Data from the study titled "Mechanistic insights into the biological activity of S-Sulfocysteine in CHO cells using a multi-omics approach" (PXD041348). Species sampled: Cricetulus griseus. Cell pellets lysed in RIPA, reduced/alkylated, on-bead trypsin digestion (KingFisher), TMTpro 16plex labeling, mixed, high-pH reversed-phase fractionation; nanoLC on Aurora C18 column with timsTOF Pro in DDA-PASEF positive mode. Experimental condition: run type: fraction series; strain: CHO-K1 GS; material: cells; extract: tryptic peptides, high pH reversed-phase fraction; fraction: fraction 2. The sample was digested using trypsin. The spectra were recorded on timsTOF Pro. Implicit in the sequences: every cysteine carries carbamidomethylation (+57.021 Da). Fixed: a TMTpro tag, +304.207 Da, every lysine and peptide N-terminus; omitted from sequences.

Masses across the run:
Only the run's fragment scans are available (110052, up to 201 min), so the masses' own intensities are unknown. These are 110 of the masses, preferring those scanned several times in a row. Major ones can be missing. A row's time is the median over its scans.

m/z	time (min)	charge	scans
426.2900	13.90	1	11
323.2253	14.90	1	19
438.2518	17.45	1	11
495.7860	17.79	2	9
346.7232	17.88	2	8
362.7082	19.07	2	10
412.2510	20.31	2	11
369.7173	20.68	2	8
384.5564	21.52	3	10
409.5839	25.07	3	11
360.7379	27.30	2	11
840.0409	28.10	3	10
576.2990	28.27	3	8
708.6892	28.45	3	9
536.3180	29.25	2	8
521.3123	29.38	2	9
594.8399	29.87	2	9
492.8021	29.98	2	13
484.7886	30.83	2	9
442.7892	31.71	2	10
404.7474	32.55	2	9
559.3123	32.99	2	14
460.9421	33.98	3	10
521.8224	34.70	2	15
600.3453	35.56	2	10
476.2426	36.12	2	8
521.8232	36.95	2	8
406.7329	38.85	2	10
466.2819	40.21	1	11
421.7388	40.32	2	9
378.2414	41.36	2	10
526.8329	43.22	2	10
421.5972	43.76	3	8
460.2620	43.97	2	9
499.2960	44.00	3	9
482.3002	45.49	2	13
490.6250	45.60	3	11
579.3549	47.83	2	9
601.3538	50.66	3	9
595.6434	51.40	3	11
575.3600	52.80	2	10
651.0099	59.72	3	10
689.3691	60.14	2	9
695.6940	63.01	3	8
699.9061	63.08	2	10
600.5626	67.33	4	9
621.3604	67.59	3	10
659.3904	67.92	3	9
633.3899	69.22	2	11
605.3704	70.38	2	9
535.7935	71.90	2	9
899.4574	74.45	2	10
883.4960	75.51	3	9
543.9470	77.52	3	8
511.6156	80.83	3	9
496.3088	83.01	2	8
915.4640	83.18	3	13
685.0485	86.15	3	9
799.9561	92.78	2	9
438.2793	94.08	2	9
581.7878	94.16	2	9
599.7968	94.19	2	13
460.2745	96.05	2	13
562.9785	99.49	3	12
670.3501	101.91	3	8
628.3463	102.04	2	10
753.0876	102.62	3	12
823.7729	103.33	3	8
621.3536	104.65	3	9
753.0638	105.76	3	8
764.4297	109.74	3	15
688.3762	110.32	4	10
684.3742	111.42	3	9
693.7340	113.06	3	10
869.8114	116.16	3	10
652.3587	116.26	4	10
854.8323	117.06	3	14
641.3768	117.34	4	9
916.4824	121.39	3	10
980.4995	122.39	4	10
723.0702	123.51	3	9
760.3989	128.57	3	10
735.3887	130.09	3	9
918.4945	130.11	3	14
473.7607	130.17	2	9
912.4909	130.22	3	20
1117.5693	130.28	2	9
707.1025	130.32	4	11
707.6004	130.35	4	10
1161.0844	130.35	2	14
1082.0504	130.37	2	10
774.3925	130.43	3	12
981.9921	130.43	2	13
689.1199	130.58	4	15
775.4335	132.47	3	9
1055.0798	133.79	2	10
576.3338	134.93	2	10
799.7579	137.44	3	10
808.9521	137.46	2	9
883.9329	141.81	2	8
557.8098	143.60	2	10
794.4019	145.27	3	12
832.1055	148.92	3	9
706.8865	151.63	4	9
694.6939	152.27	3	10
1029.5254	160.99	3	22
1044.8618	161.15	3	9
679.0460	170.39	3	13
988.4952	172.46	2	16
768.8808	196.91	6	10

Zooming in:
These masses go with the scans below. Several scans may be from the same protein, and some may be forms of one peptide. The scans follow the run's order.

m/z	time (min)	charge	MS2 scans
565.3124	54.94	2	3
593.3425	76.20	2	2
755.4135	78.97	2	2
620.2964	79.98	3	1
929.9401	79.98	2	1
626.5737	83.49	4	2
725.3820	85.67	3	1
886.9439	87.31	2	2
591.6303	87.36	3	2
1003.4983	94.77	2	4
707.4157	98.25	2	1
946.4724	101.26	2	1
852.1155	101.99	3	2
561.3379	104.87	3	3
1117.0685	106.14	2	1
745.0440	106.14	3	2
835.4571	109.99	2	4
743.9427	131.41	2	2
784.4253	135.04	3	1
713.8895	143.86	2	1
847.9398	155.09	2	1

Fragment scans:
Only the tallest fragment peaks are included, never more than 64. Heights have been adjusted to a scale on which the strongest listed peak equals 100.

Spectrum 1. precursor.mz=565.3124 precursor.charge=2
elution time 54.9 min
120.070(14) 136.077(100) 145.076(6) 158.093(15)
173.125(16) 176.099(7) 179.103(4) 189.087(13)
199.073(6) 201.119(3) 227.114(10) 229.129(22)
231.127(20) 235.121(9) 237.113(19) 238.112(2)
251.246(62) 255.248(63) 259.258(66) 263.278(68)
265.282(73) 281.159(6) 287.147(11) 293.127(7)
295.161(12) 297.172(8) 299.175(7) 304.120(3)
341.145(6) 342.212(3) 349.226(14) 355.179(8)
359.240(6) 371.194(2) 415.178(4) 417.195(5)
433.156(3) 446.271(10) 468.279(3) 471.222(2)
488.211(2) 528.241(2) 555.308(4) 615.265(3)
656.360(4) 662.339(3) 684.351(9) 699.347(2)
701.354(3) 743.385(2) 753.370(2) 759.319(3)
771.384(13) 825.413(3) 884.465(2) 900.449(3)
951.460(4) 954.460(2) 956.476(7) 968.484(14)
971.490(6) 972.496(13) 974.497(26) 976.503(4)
Possible peptides:
#1 YSESLAR - 55%
Protein: Rab GDP dissociation inhibitor (Gdi2, G3GR73), if the peptide is right
Explained peaks: {"immonium Y": 136.077, "y1-NH3": 158.093, "y2-NH3": 229.129, "y3-NH3": 342.212, "y3": 359.240, "internal SESL": 417.195, "y4": 446.271, "b1": 468.279, "b2": 555.308, "a3": 656.360, "y6": 662.339, "b3": 684.351, "a4": 743.385, "b4-H2O": 753.370, "b4": 771.384, "b5": 884.465}

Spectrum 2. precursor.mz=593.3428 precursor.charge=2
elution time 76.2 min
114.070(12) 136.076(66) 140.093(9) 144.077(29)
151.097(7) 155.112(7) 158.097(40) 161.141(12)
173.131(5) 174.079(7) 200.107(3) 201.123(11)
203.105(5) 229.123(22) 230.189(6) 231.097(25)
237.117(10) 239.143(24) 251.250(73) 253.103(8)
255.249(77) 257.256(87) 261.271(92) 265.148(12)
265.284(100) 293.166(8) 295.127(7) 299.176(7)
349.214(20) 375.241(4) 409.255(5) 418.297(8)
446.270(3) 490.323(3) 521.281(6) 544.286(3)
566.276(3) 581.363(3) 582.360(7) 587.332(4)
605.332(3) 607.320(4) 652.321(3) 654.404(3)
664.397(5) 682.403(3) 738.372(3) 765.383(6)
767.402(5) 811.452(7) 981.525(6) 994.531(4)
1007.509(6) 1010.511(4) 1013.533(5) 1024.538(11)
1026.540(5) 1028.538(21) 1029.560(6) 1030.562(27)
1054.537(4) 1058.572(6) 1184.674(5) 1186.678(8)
Possible peptides: unknown

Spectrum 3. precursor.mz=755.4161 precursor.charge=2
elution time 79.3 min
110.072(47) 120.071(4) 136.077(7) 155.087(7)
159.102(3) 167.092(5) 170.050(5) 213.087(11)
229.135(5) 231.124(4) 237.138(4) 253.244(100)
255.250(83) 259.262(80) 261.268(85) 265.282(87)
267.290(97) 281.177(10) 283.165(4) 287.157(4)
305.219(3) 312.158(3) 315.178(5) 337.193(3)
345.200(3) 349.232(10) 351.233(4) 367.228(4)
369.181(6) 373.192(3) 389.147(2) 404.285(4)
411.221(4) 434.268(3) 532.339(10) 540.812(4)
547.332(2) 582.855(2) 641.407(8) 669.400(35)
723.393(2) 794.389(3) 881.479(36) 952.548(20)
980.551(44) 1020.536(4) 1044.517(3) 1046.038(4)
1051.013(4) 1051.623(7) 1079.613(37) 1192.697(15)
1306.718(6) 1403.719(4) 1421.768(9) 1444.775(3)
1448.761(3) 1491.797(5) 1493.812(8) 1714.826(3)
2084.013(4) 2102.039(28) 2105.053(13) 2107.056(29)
Possible peptides:
#1 VAGHPDVVINNA - 99%
Protein: 2,4-dienoyl-CoA reductase [(3E)-enoyl-CoA-producing], mitochondrial (Decr1, A0A8C2MHH5)
Explained peaks: {"immonium H": 110.072, "b1": 404.285, "internal PDVV": 411.221, "b3": 532.339, "a4": 641.407, "b4": 669.400, "b6": 881.479, "a7": 952.548, "b7": 980.551, "a8": 1051.623, "b8": 1079.613, "b9": 1192.697}

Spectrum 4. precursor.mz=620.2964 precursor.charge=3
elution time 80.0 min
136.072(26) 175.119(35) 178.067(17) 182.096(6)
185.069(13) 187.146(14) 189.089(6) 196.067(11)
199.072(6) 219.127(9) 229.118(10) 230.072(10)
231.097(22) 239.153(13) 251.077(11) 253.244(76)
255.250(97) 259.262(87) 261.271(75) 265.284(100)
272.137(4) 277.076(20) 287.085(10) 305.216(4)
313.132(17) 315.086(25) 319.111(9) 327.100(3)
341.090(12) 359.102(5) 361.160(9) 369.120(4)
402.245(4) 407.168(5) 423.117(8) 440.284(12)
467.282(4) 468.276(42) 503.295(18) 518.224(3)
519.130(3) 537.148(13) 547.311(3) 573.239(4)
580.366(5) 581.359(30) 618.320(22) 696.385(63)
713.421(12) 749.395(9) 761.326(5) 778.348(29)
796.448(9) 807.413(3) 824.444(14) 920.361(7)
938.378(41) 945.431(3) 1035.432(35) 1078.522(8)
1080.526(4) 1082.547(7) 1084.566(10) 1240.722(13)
Possible peptides:
#1 YLDQPCCDTINR - 99%
Protein: Rab GDP dissociation inhibitor (Gdi2, G3GR73)
Explained peaks: {"y1": 175.119, "y2-NH3": 272.137, "tag ion": 305.216, "y3": 402.245, "a1": 440.284, "b1": 468.276, "y4": 503.295, "y8 2+": 518.224, "y9-H2O 2+": 573.239, "b2": 581.359, "y5": 618.320, "b3": 696.385, "y6-NH3": 761.326, "y6": 778.348, "a4": 796.448, "b4-NH3": 807.413, "b4": 824.444, "y7-H2O": 920.361, "y7": 938.378, "y8": 1035.432}

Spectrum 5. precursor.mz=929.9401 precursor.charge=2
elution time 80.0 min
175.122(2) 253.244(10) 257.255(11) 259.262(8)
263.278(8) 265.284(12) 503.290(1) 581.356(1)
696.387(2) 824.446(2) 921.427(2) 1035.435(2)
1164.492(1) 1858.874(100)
The same neutral mass as scan 4, at another charge and at about the same time. The peaks in common include that scan's b2, b3, b4, y1, y4 and y8.
Possible peptides:
#1 YLDQPCCDTINR - 90%
Protein: Rab GDP dissociation inhibitor (Gdi2, G3GR73)
Explained peaks: {"y1": 175.122, "y4": 503.290, "b2": 581.356, "b3": 696.387, "b4": 824.446, "p-NH3 2+": 921.427, "y8": 1035.435, "p": 1858.874}

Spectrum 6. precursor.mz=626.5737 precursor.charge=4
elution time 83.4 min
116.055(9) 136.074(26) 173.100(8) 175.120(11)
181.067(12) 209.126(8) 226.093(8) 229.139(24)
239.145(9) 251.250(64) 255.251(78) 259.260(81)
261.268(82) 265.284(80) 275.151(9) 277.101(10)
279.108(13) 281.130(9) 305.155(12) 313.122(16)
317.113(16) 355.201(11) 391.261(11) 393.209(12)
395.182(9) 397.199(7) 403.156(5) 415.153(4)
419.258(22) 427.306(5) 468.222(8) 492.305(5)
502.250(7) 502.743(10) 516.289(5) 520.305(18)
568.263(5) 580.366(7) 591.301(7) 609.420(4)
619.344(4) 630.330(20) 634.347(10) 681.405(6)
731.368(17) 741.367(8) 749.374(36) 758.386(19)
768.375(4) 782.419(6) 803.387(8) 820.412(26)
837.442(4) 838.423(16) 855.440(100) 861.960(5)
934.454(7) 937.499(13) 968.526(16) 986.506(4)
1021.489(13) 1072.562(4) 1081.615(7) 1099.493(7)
Possible peptides:
#1 NTNDANSCQIIIPQNQVNR - 99%
Protein: Rab GDP dissociation inhibitor (Gdi2, G3GR73)
Explained peaks: {"y1": 175.120, "a1": 391.261, "b1": 419.258, "internal PQNQ": 468.222, "a2": 492.305, "y4": 516.289, "b2": 520.305, "y5": 630.330, "b3": 634.347, "b4-H2O": 731.368, "y6-NH3": 741.367, "b4": 749.374, "y6": 758.386, "b5-NH3": 803.387, "b5": 820.412, "y7-NH3": 838.423, "y7": 855.440, "b6": 934.454, "y8": 968.526, "b7": 1021.489, "y9": 1081.615}

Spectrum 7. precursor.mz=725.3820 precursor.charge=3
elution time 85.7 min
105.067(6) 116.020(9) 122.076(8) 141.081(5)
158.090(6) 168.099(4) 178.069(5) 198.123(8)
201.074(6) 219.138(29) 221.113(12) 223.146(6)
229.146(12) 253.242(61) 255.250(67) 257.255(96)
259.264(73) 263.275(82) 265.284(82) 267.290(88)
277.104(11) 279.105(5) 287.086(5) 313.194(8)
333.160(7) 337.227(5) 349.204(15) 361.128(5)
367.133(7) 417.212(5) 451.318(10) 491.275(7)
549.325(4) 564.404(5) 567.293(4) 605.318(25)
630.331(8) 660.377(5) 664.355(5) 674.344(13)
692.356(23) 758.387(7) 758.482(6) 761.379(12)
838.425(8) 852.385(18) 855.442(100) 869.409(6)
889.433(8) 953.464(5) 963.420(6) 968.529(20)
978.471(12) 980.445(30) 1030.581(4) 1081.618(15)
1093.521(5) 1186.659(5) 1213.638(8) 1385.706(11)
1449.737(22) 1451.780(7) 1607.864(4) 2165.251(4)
Against scan 6, the neutral mass is about 329.14 Da lighter. The peaks in common include scan 6's y5, y6, y7, y8 and y9. Moved by the same mass: scan 6's b5 to 491.275 (b2 here), b6 to 605.318 (b3 here), b7 to 692.356 (b4 here).
Possible peptides:
#1 DANSCQIIIPQNQVNR - 99%
Protein: Rab GDP dissociation inhibitor (Gdi2, G3GR73)
Explained peaks: {"y1-NH3": 158.090, "b2": 491.275, "b3": 605.318, "y5": 630.331, "a4": 664.355, "b4-H2O": 674.344, "b4": 692.356, "y6": 758.387, "y7-NH3": 838.425, "b5": 852.385, "y7": 855.442, "b6-NH3": 963.420, "y8": 968.529, "b6": 980.445, "y9": 1081.618, "b7": 1093.521}

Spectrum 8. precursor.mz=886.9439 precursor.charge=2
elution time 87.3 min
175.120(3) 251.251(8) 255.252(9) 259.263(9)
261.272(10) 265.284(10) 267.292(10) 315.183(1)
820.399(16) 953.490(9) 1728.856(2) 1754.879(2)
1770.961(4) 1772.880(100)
Possible peptides:
#1 TFEGVDPQTTSMR - 60%
Protein: a variant or close relative of Rab GDP dissociation inhibitor (Gdi2, G3GR73), if the peptide is right
Explained peaks: {"y1": 175.120, "y7": 820.399, "b6": 953.490, "p": 1772.880}

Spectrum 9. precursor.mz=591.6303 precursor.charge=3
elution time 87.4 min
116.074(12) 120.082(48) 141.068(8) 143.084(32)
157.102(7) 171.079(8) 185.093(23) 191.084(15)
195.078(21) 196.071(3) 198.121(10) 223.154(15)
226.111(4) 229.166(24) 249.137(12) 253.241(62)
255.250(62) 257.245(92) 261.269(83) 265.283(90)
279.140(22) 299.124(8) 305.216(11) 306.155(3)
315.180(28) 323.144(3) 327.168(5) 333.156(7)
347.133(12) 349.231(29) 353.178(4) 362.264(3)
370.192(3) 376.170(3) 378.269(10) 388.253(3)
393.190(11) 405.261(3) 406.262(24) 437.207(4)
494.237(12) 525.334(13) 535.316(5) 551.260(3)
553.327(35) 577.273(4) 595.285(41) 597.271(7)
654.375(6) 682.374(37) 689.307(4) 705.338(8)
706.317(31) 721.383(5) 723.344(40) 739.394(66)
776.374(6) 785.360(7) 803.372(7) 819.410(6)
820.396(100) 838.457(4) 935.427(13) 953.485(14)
Possible peptides:
#1 TFEGVDPQTTSMR - 99%
Protein: a variant or close relative of Rab GDP dissociation inhibitor (Gdi2, G3GR73)
Explained peaks: {"immonium F": 120.082, "tag ion": 305.216, "y2": 306.155, "internal PQT": 327.168, "y3-NH3": 376.170, "a1": 378.269, "y3": 393.190, "b1": 406.262, "y4": 494.237, "a2": 525.334, "b2-H2O": 535.316, "b2": 553.327, "y5-H2O": 577.273, "y5": 595.285, "a3": 654.375, "b3": 682.374, "y6-H2O": 705.338, "y6-NH3": 706.317, "b4-H2O": 721.383, "y6": 723.344, "b4": 739.394, "y7-NH3": 803.372, "y7": 820.396, "b5": 838.457, "y8": 935.427, "b6": 953.485}

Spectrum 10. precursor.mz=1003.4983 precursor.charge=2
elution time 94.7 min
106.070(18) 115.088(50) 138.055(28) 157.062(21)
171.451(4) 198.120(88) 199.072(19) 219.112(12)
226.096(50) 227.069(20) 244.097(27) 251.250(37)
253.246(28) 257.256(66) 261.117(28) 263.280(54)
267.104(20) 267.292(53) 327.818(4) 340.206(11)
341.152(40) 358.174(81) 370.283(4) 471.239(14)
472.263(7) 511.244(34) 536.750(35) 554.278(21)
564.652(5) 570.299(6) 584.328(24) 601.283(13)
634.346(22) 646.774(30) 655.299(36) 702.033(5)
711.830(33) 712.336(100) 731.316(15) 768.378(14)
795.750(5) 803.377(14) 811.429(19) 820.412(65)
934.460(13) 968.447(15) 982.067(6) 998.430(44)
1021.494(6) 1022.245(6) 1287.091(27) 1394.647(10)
Compared with scan 6, the neutral mass is about 497.28 Da lighter. Recurring here: scan 6's b3, b5, b6 and b7.
Possible peptides:
#1 NTNDANSCQIIIPQN - 90%
Protein: Rab GDP dissociation inhibitor (Gdi2, G3GR73)
Explained peaks: {"y2-NH3": 244.097, "y2": 261.117, "y3-NH3": 341.152, "y3": 358.174, "b3": 634.346, "b5-NH3": 803.377, "b5": 820.412, "b6": 934.460, "b7": 1021.494}

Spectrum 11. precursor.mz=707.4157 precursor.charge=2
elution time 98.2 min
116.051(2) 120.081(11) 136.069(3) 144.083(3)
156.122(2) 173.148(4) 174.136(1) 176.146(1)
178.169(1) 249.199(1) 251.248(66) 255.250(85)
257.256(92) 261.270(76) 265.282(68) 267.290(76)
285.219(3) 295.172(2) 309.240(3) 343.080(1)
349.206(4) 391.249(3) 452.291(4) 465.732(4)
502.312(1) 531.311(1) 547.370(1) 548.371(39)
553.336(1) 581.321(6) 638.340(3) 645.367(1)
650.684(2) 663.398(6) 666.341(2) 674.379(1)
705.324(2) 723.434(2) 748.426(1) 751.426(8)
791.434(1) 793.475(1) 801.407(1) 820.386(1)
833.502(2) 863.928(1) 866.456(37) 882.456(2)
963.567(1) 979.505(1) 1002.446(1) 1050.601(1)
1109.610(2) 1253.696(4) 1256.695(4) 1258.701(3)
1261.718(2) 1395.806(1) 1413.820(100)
Possible peptides:
#1 FEGIDPK - 95%
Protein: Rab GDP dissociation inhibitor (Gdi2, G3GR73)
Explained peaks: {"immonium F": 120.081, "y2": 548.371, "a2": 553.336, "b2": 581.321, "b3": 638.340, "y3": 663.398, "a4": 723.434, "b4": 751.426, "y5": 833.502, "b5": 866.456, "p": 1413.820}

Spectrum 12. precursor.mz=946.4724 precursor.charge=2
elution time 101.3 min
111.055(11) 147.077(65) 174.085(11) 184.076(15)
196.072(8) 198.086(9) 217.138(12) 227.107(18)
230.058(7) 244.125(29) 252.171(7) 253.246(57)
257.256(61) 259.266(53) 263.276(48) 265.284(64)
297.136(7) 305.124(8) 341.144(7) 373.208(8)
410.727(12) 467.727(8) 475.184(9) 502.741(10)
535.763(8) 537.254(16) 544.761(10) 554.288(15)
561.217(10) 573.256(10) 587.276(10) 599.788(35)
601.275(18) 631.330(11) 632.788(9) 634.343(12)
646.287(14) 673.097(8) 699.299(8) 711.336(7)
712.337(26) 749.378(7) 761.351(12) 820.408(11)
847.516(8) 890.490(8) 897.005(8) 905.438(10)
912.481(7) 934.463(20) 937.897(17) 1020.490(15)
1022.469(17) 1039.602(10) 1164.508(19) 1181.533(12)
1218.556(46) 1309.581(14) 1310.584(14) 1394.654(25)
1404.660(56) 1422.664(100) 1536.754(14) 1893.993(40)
Relative to scan 10, the neutral mass is about 114.05 Da lighter. Shared peaks include that scan's b3, b5 and b6. Moved by the same mass: that scan's y3 to 244.125 (y2 here).
Possible peptides:
#1 NTNDANSCQIIIPQ - 99%
Protein: Rab GDP dissociation inhibitor (Gdi2, G3GR73)
Explained peaks: {"y1": 147.077, "y2-NH3": 227.107, "y2": 244.125, "b3": 634.343, "b4": 749.378, "b5": 820.408, "b6": 934.463, "b8-NH3": 1164.508, "b8": 1181.533, "b9": 1309.581, "b9 M+1": 1310.584, "b10-H2O": 1404.660, "b10": 1422.664}

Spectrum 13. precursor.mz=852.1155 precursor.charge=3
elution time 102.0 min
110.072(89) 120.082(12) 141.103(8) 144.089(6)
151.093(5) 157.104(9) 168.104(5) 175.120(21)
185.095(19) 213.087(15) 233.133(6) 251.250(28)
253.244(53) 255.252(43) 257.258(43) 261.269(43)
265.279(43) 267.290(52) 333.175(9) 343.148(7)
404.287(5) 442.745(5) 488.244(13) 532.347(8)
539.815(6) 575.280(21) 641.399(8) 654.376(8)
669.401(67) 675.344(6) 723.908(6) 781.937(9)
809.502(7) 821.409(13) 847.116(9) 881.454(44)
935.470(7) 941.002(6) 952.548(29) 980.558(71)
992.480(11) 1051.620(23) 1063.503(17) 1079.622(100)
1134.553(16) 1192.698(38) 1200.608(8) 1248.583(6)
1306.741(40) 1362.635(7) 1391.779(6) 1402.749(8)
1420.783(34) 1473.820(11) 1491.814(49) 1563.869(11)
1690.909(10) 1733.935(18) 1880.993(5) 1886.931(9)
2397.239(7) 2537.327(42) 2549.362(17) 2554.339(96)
Compared with scan 3, the neutral mass is about 1044.51 Da heavier. The peaks in common include scan 3's b1, b3, b4, b7, b8 and b9.
Possible peptides:
#1 VAGHPDVVINNAAGNFVSPSER - 99%
Protein: 2,4-dienoyl-CoA reductase [(3E)-enoyl-CoA-producing], mitochondrial (Decr1, A0A8C2MHH5)
Explained peaks: {"immonium H": 110.072, "immonium F": 120.082, "y1": 175.120, "internal PD": 213.087, "b1": 404.287, "y4": 488.244, "b3": 532.347, "y5": 575.280, "b4": 669.401, "b13 2+": 781.937, "y7": 821.409, "y8": 935.470, "b16 2+": 941.002, "a7": 952.548, "b7": 980.558, "y9": 992.480, "a8": 1051.620, "y10": 1063.503, "b8": 1079.622, "y11": 1134.553, "b9": 1192.698, "y12": 1248.583, "b10": 1306.741, "y13": 1362.635, "b11-H2O": 1402.749, "b11": 1420.783, "b12-H2O": 1473.820, "b12": 1491.814, "b15": 1733.935, "b16": 1880.993, "p": 2554.339}

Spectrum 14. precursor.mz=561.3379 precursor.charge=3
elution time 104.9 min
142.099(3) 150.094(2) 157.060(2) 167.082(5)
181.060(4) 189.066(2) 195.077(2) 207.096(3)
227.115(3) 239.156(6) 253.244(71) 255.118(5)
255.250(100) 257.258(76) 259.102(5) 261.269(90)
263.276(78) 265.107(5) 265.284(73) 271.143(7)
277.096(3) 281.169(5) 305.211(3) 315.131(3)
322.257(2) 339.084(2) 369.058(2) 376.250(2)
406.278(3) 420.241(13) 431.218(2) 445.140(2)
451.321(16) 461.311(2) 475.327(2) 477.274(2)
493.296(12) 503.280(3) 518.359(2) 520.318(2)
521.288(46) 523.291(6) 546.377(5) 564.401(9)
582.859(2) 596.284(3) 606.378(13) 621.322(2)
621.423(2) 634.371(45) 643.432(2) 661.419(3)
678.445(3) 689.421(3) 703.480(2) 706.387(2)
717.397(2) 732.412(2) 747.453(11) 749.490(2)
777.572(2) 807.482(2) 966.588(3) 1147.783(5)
Possible peptides:
#1 DTILQENLK - 99%
Protein: Guanine nucleotide binding protein, alpha 12 (Gna12, A0A8C2LIK0)
Explained peaks: {"tag ion": 305.211, "b1": 420.241, "y1": 451.321, "a2": 493.296, "b2-H2O": 503.280, "b2": 521.288, "y2": 564.401, "a3": 606.378, "b3": 634.371, "y3-NH3": 661.419, "y3": 678.445, "b4": 747.453, "y4": 807.482}

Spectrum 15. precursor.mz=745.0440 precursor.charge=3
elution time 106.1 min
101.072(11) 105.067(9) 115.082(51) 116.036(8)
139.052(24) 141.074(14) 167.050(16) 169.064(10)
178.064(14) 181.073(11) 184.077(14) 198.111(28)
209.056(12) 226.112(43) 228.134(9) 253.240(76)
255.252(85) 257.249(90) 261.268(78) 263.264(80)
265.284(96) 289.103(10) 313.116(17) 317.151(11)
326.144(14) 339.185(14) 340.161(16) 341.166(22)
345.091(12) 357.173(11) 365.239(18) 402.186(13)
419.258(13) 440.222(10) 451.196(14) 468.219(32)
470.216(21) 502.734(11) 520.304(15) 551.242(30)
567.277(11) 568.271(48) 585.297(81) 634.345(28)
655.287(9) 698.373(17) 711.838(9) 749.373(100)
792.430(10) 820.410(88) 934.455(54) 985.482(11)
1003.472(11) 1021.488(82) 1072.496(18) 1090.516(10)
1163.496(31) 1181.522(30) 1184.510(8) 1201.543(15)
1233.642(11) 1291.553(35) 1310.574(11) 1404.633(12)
Relative to scan 10, the neutral mass is about 227.13 Da heavier. Recurring here: scan 10's b3, b5, b6 and b7. Moved by the same mass: scan 10's y3 to 585.297 (y5 here).
Possible peptides:
#1 NTNDANSCQIIIPQNQV - 99%
Protein: Rab GDP dissociation inhibitor (Gdi2, G3GR73)
Explained peaks: {"immonium Q": 101.072, "y2-H2O": 228.134, "internal PQN": 340.161, "b1": 419.258, "internal PQNQ": 468.219, "b2": 520.304, "y5-NH3": 568.271, "y5": 585.297, "b3": 634.345, "y6": 698.373, "b4": 749.373, "b5": 820.410, "b6": 934.455, "b7-H2O": 1003.472, "b7": 1021.488, "b8-H2O": 1163.496, "b8": 1181.522, "b9-H2O": 1291.553, "b10-H2O": 1404.633}

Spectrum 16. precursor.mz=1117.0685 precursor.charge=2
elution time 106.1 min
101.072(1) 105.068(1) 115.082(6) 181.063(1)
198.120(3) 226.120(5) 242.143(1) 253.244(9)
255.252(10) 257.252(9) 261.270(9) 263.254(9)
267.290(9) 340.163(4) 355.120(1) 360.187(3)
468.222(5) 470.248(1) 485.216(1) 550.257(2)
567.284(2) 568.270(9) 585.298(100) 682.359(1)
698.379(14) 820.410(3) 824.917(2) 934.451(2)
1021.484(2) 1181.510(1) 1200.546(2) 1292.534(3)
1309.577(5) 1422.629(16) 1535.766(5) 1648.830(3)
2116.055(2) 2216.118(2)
Same neutral mass as scan 15, at another charge and at about the same time. The peaks in common include that scan's b5, b6, b7, b8, y5 and y6.
Possible peptides:
#1 NTNDANSCQIIIPQNQV - 99%
Protein: Rab GDP dissociation inhibitor (Gdi2, G3GR73)
Explained peaks: {"immonium Q": 101.072, "internal PQ": 226.120, "internal PQN": 340.163, "y3": 360.187, "internal PQNQ": 468.222, "y5-NH3": 568.270, "y5": 585.298, "y6": 698.379, "b5": 820.410, "b6": 934.451, "b7": 1021.484, "b8": 1181.510, "b9-NH3": 1292.534, "b9": 1309.577, "b11": 1535.766, "b12": 1648.830, "b16": 2116.055}

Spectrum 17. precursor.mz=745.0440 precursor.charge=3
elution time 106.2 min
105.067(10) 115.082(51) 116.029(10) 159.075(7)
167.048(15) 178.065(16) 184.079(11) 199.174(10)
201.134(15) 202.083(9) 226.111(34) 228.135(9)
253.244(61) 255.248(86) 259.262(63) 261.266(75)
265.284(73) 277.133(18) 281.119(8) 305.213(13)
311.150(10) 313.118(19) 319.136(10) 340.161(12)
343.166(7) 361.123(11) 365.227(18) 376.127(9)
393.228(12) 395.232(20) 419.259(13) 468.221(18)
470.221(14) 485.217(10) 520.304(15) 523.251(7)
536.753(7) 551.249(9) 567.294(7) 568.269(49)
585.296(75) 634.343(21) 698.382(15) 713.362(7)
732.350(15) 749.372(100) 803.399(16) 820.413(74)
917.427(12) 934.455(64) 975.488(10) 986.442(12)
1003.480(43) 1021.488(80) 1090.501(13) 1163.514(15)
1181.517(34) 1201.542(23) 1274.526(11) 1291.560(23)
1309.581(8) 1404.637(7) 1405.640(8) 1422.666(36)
The same precursor as scan 15 and at about the same time. Shared peaks include that scan's b3, b4, b5, b6, b7, b8, y5 and y6.
Possible peptides:
#1 NTNDANSCQIIIPQNQV - 99%
Protein: Rab GDP dissociation inhibitor (Gdi2, G3GR73)
Explained peaks: {"internal NS": 202.083, "y2-H2O": 228.135, "tag ion": 305.213, "internal PQN": 340.161, "y3-NH3": 343.166, "internal SCQ": 376.127, "b1": 419.259, "internal PQNQ": 468.221, "b2": 520.304, "y5-NH3": 568.269, "y5": 585.296, "b3": 634.343, "y6": 698.382, "b4-NH3": 732.350, "b4": 749.372, "b5-NH3": 803.399, "b5": 820.413, "b6-NH3": 917.427, "b6": 934.455, "b7-H2O": 1003.480, "b7": 1021.488, "b8-H2O": 1163.514, "b8": 1181.517, "b9-H2O": 1291.560, "b9": 1309.581, "b10-H2O": 1404.637, "b10-NH3": 1405.640, "b10": 1422.666}

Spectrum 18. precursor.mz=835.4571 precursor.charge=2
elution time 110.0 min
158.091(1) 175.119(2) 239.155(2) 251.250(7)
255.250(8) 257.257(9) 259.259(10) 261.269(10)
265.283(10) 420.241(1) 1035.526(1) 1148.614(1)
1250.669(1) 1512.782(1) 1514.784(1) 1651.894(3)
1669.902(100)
Possible peptides:
#1 DLGTESQIFISR - 90%
Protein: Rab GDP dissociation inhibitor (Gdi2, G3GR73)
Explained peaks: {"y1-NH3": 158.091, "y1": 175.119, "b1": 420.241, "b7": 1035.526, "b8": 1148.614, "y11": 1250.669, "p": 1669.902}

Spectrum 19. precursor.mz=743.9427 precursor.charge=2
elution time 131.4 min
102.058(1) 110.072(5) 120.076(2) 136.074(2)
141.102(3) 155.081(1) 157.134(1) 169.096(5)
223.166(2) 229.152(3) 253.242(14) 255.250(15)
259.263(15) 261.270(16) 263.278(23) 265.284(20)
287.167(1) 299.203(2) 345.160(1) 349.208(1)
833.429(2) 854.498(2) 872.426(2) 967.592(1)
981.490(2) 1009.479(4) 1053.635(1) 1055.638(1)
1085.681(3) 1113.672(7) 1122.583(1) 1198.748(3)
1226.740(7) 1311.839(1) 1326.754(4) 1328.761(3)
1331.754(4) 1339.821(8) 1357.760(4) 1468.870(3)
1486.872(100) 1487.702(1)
Possible peptides:
#1 EIRPALELLE - 65%
Protein: Rab GDP dissociation inhibitor (Gdi2, G3GR73), if the peptide is right
Explained peaks: {"b5-NH3": 854.498, "b6-NH3": 967.592, "y9": 1053.635, "b7": 1113.672, "a8": 1198.748, "b8": 1226.740, "a9": 1311.839, "b9": 1339.821, "p": 1486.872}

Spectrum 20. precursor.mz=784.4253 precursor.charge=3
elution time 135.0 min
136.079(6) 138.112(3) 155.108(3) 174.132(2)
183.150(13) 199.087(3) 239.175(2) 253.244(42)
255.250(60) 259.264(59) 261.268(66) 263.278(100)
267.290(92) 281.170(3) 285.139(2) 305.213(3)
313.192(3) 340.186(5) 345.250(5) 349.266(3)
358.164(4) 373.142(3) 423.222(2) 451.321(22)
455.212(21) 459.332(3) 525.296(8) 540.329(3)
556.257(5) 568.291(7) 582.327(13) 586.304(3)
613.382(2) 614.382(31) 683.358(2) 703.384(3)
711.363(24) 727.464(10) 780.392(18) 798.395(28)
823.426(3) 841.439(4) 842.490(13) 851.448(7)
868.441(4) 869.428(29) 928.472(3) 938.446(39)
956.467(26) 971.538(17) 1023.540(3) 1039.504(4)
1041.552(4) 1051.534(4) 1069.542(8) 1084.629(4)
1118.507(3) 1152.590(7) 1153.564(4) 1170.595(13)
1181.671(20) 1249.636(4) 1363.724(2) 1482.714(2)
Possible peptides:
#1 YGGESASITPLEDLYK - 99%
Protein: Rab GDP dissociation inhibitor (Gdi2, G3GR73)
Explained peaks: {"tag ion": 305.213, "internal PLE": 340.186, "y1": 451.321, "internal PLED": 455.212, "b2": 525.296, "b3": 582.327, "y2": 614.382, "b4": 711.363, "y3": 727.464, "b5-H2O": 780.392, "b5": 798.395, "a6": 841.439, "y4": 842.490, "b6": 869.428, "a7": 928.472, "b7-H2O": 938.446, "b7": 956.467, "y5": 971.538, "a8": 1041.552, "b8-H2O": 1051.534, "b8": 1069.542, "y6": 1084.629, "b9-H2O": 1152.590, "b9": 1170.595, "y7": 1181.671, "b10-H2O": 1249.636}

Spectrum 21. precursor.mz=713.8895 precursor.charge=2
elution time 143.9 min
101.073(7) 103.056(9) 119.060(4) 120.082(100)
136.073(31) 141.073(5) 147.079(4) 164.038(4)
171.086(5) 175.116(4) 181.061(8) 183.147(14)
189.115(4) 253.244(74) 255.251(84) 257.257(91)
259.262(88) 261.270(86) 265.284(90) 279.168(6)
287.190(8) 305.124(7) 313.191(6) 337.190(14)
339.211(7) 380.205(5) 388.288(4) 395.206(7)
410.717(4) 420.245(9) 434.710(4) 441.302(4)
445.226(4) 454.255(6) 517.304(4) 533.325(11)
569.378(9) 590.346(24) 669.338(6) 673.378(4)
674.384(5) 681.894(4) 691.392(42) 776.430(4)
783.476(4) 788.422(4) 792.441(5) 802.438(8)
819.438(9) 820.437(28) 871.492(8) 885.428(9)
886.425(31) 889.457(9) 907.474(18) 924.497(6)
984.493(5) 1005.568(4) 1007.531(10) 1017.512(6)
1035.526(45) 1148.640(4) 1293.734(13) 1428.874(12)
Relative to scan 18, the neutral mass is about 243.14 Da lighter. Shared peaks include that scan's b1 and b7. Moved by the same mass: scan 18's y11 to 1007.531 (y9 here).
Possible peptides:
#1 DLGTESQIFI - 99%
Protein: Rab GDP dissociation inhibitor (Gdi2, G3GR73)
Explained peaks: {"immonium F": 120.082, "y2": 279.168, "b1": 420.245, "b2": 533.325, "b3": 590.346, "b4-H2O": 673.378, "b4": 691.392, "a5": 792.441, "b5": 820.437, "b6-H2O": 889.457, "b6": 907.474, "y9": 1007.531, "b7-H2O": 1017.512, "b7": 1035.526}

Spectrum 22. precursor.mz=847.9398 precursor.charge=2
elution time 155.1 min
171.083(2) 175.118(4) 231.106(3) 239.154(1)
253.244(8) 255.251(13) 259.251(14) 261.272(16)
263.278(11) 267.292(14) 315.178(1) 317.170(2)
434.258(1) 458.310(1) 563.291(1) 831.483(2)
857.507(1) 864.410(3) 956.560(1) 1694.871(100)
Possible peptides:
#1 EEWDIMEGLIR - 90%
Protein: 2,4-dienoyl-CoA reductase [(3E)-enoyl-CoA-producing], mitochondrial (Decr1, A0A8C2MHH5)
Explained peaks: {"y1": 175.118, "b1": 434.258, "y4": 458.310, "b2": 563.291, "y7": 831.483, "b4": 864.410, "p": 1694.871}

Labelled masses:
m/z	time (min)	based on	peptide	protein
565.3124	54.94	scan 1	YSESLAR (uncertain)	Gdi2, if the peptide is right
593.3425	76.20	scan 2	unlabelled	-
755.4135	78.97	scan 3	VAGHPDVVINNA	Decr1
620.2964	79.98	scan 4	YLDQPCCDTINR	Gdi2
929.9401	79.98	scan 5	YLDQPCCDTINR	Gdi2
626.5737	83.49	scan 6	NTNDANSCQIIIPQNQVNR	Gdi2
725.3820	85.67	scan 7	DANSCQIIIPQNQVNR	Gdi2
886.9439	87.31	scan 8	TFEGVDPQTTSMR (uncertain)	a variant or close relative of Gdi2, if the peptide is right
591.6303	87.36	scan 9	TFEGVDPQTTSMR	a variant or close relative of Gdi2
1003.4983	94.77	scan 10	NTNDANSCQIIIPQN	Gdi2
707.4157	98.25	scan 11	FEGIDPK	Gdi2
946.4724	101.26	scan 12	NTNDANSCQIIIPQ	Gdi2
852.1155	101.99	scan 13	VAGHPDVVINNAAGNFVSPSER	Decr1
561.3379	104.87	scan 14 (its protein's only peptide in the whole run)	DTILQENLK	Gna12 (rests on one peptide)
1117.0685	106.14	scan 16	NTNDANSCQIIIPQNQV	Gdi2
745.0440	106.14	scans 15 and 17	NTNDANSCQIIIPQNQV	Gdi2
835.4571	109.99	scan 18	DLGTESQIFISR	Gdi2
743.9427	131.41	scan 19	EIRPALELLE (uncertain)	Gdi2, if the peptide is right
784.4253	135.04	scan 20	YGGESASITPLEDLYK	Gdi2
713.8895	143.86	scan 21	DLGTESQIFI	Gdi2
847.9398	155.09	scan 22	EEWDIMEGLIR	Decr1

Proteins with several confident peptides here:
- Scans 3, 13 and 22: 3 peptides of 2,4-dienoyl-CoA reductase [(3E)-enoyl-CoA-producing], mitochondrial (Decr1, A0A8C2MHH5). These scans cover residues 134-155 and 320-330 of its 335 residues.
- Scans 4, 5, 6, 7, 9, 10, 11, 12, 15, 16, 17, 18, 20 and 21: 11 peptides of Rab GDP dissociation inhibitor (Gdi2, G3GR73) or of its close relatives. Scans 1, 8 and 19 may belong here too.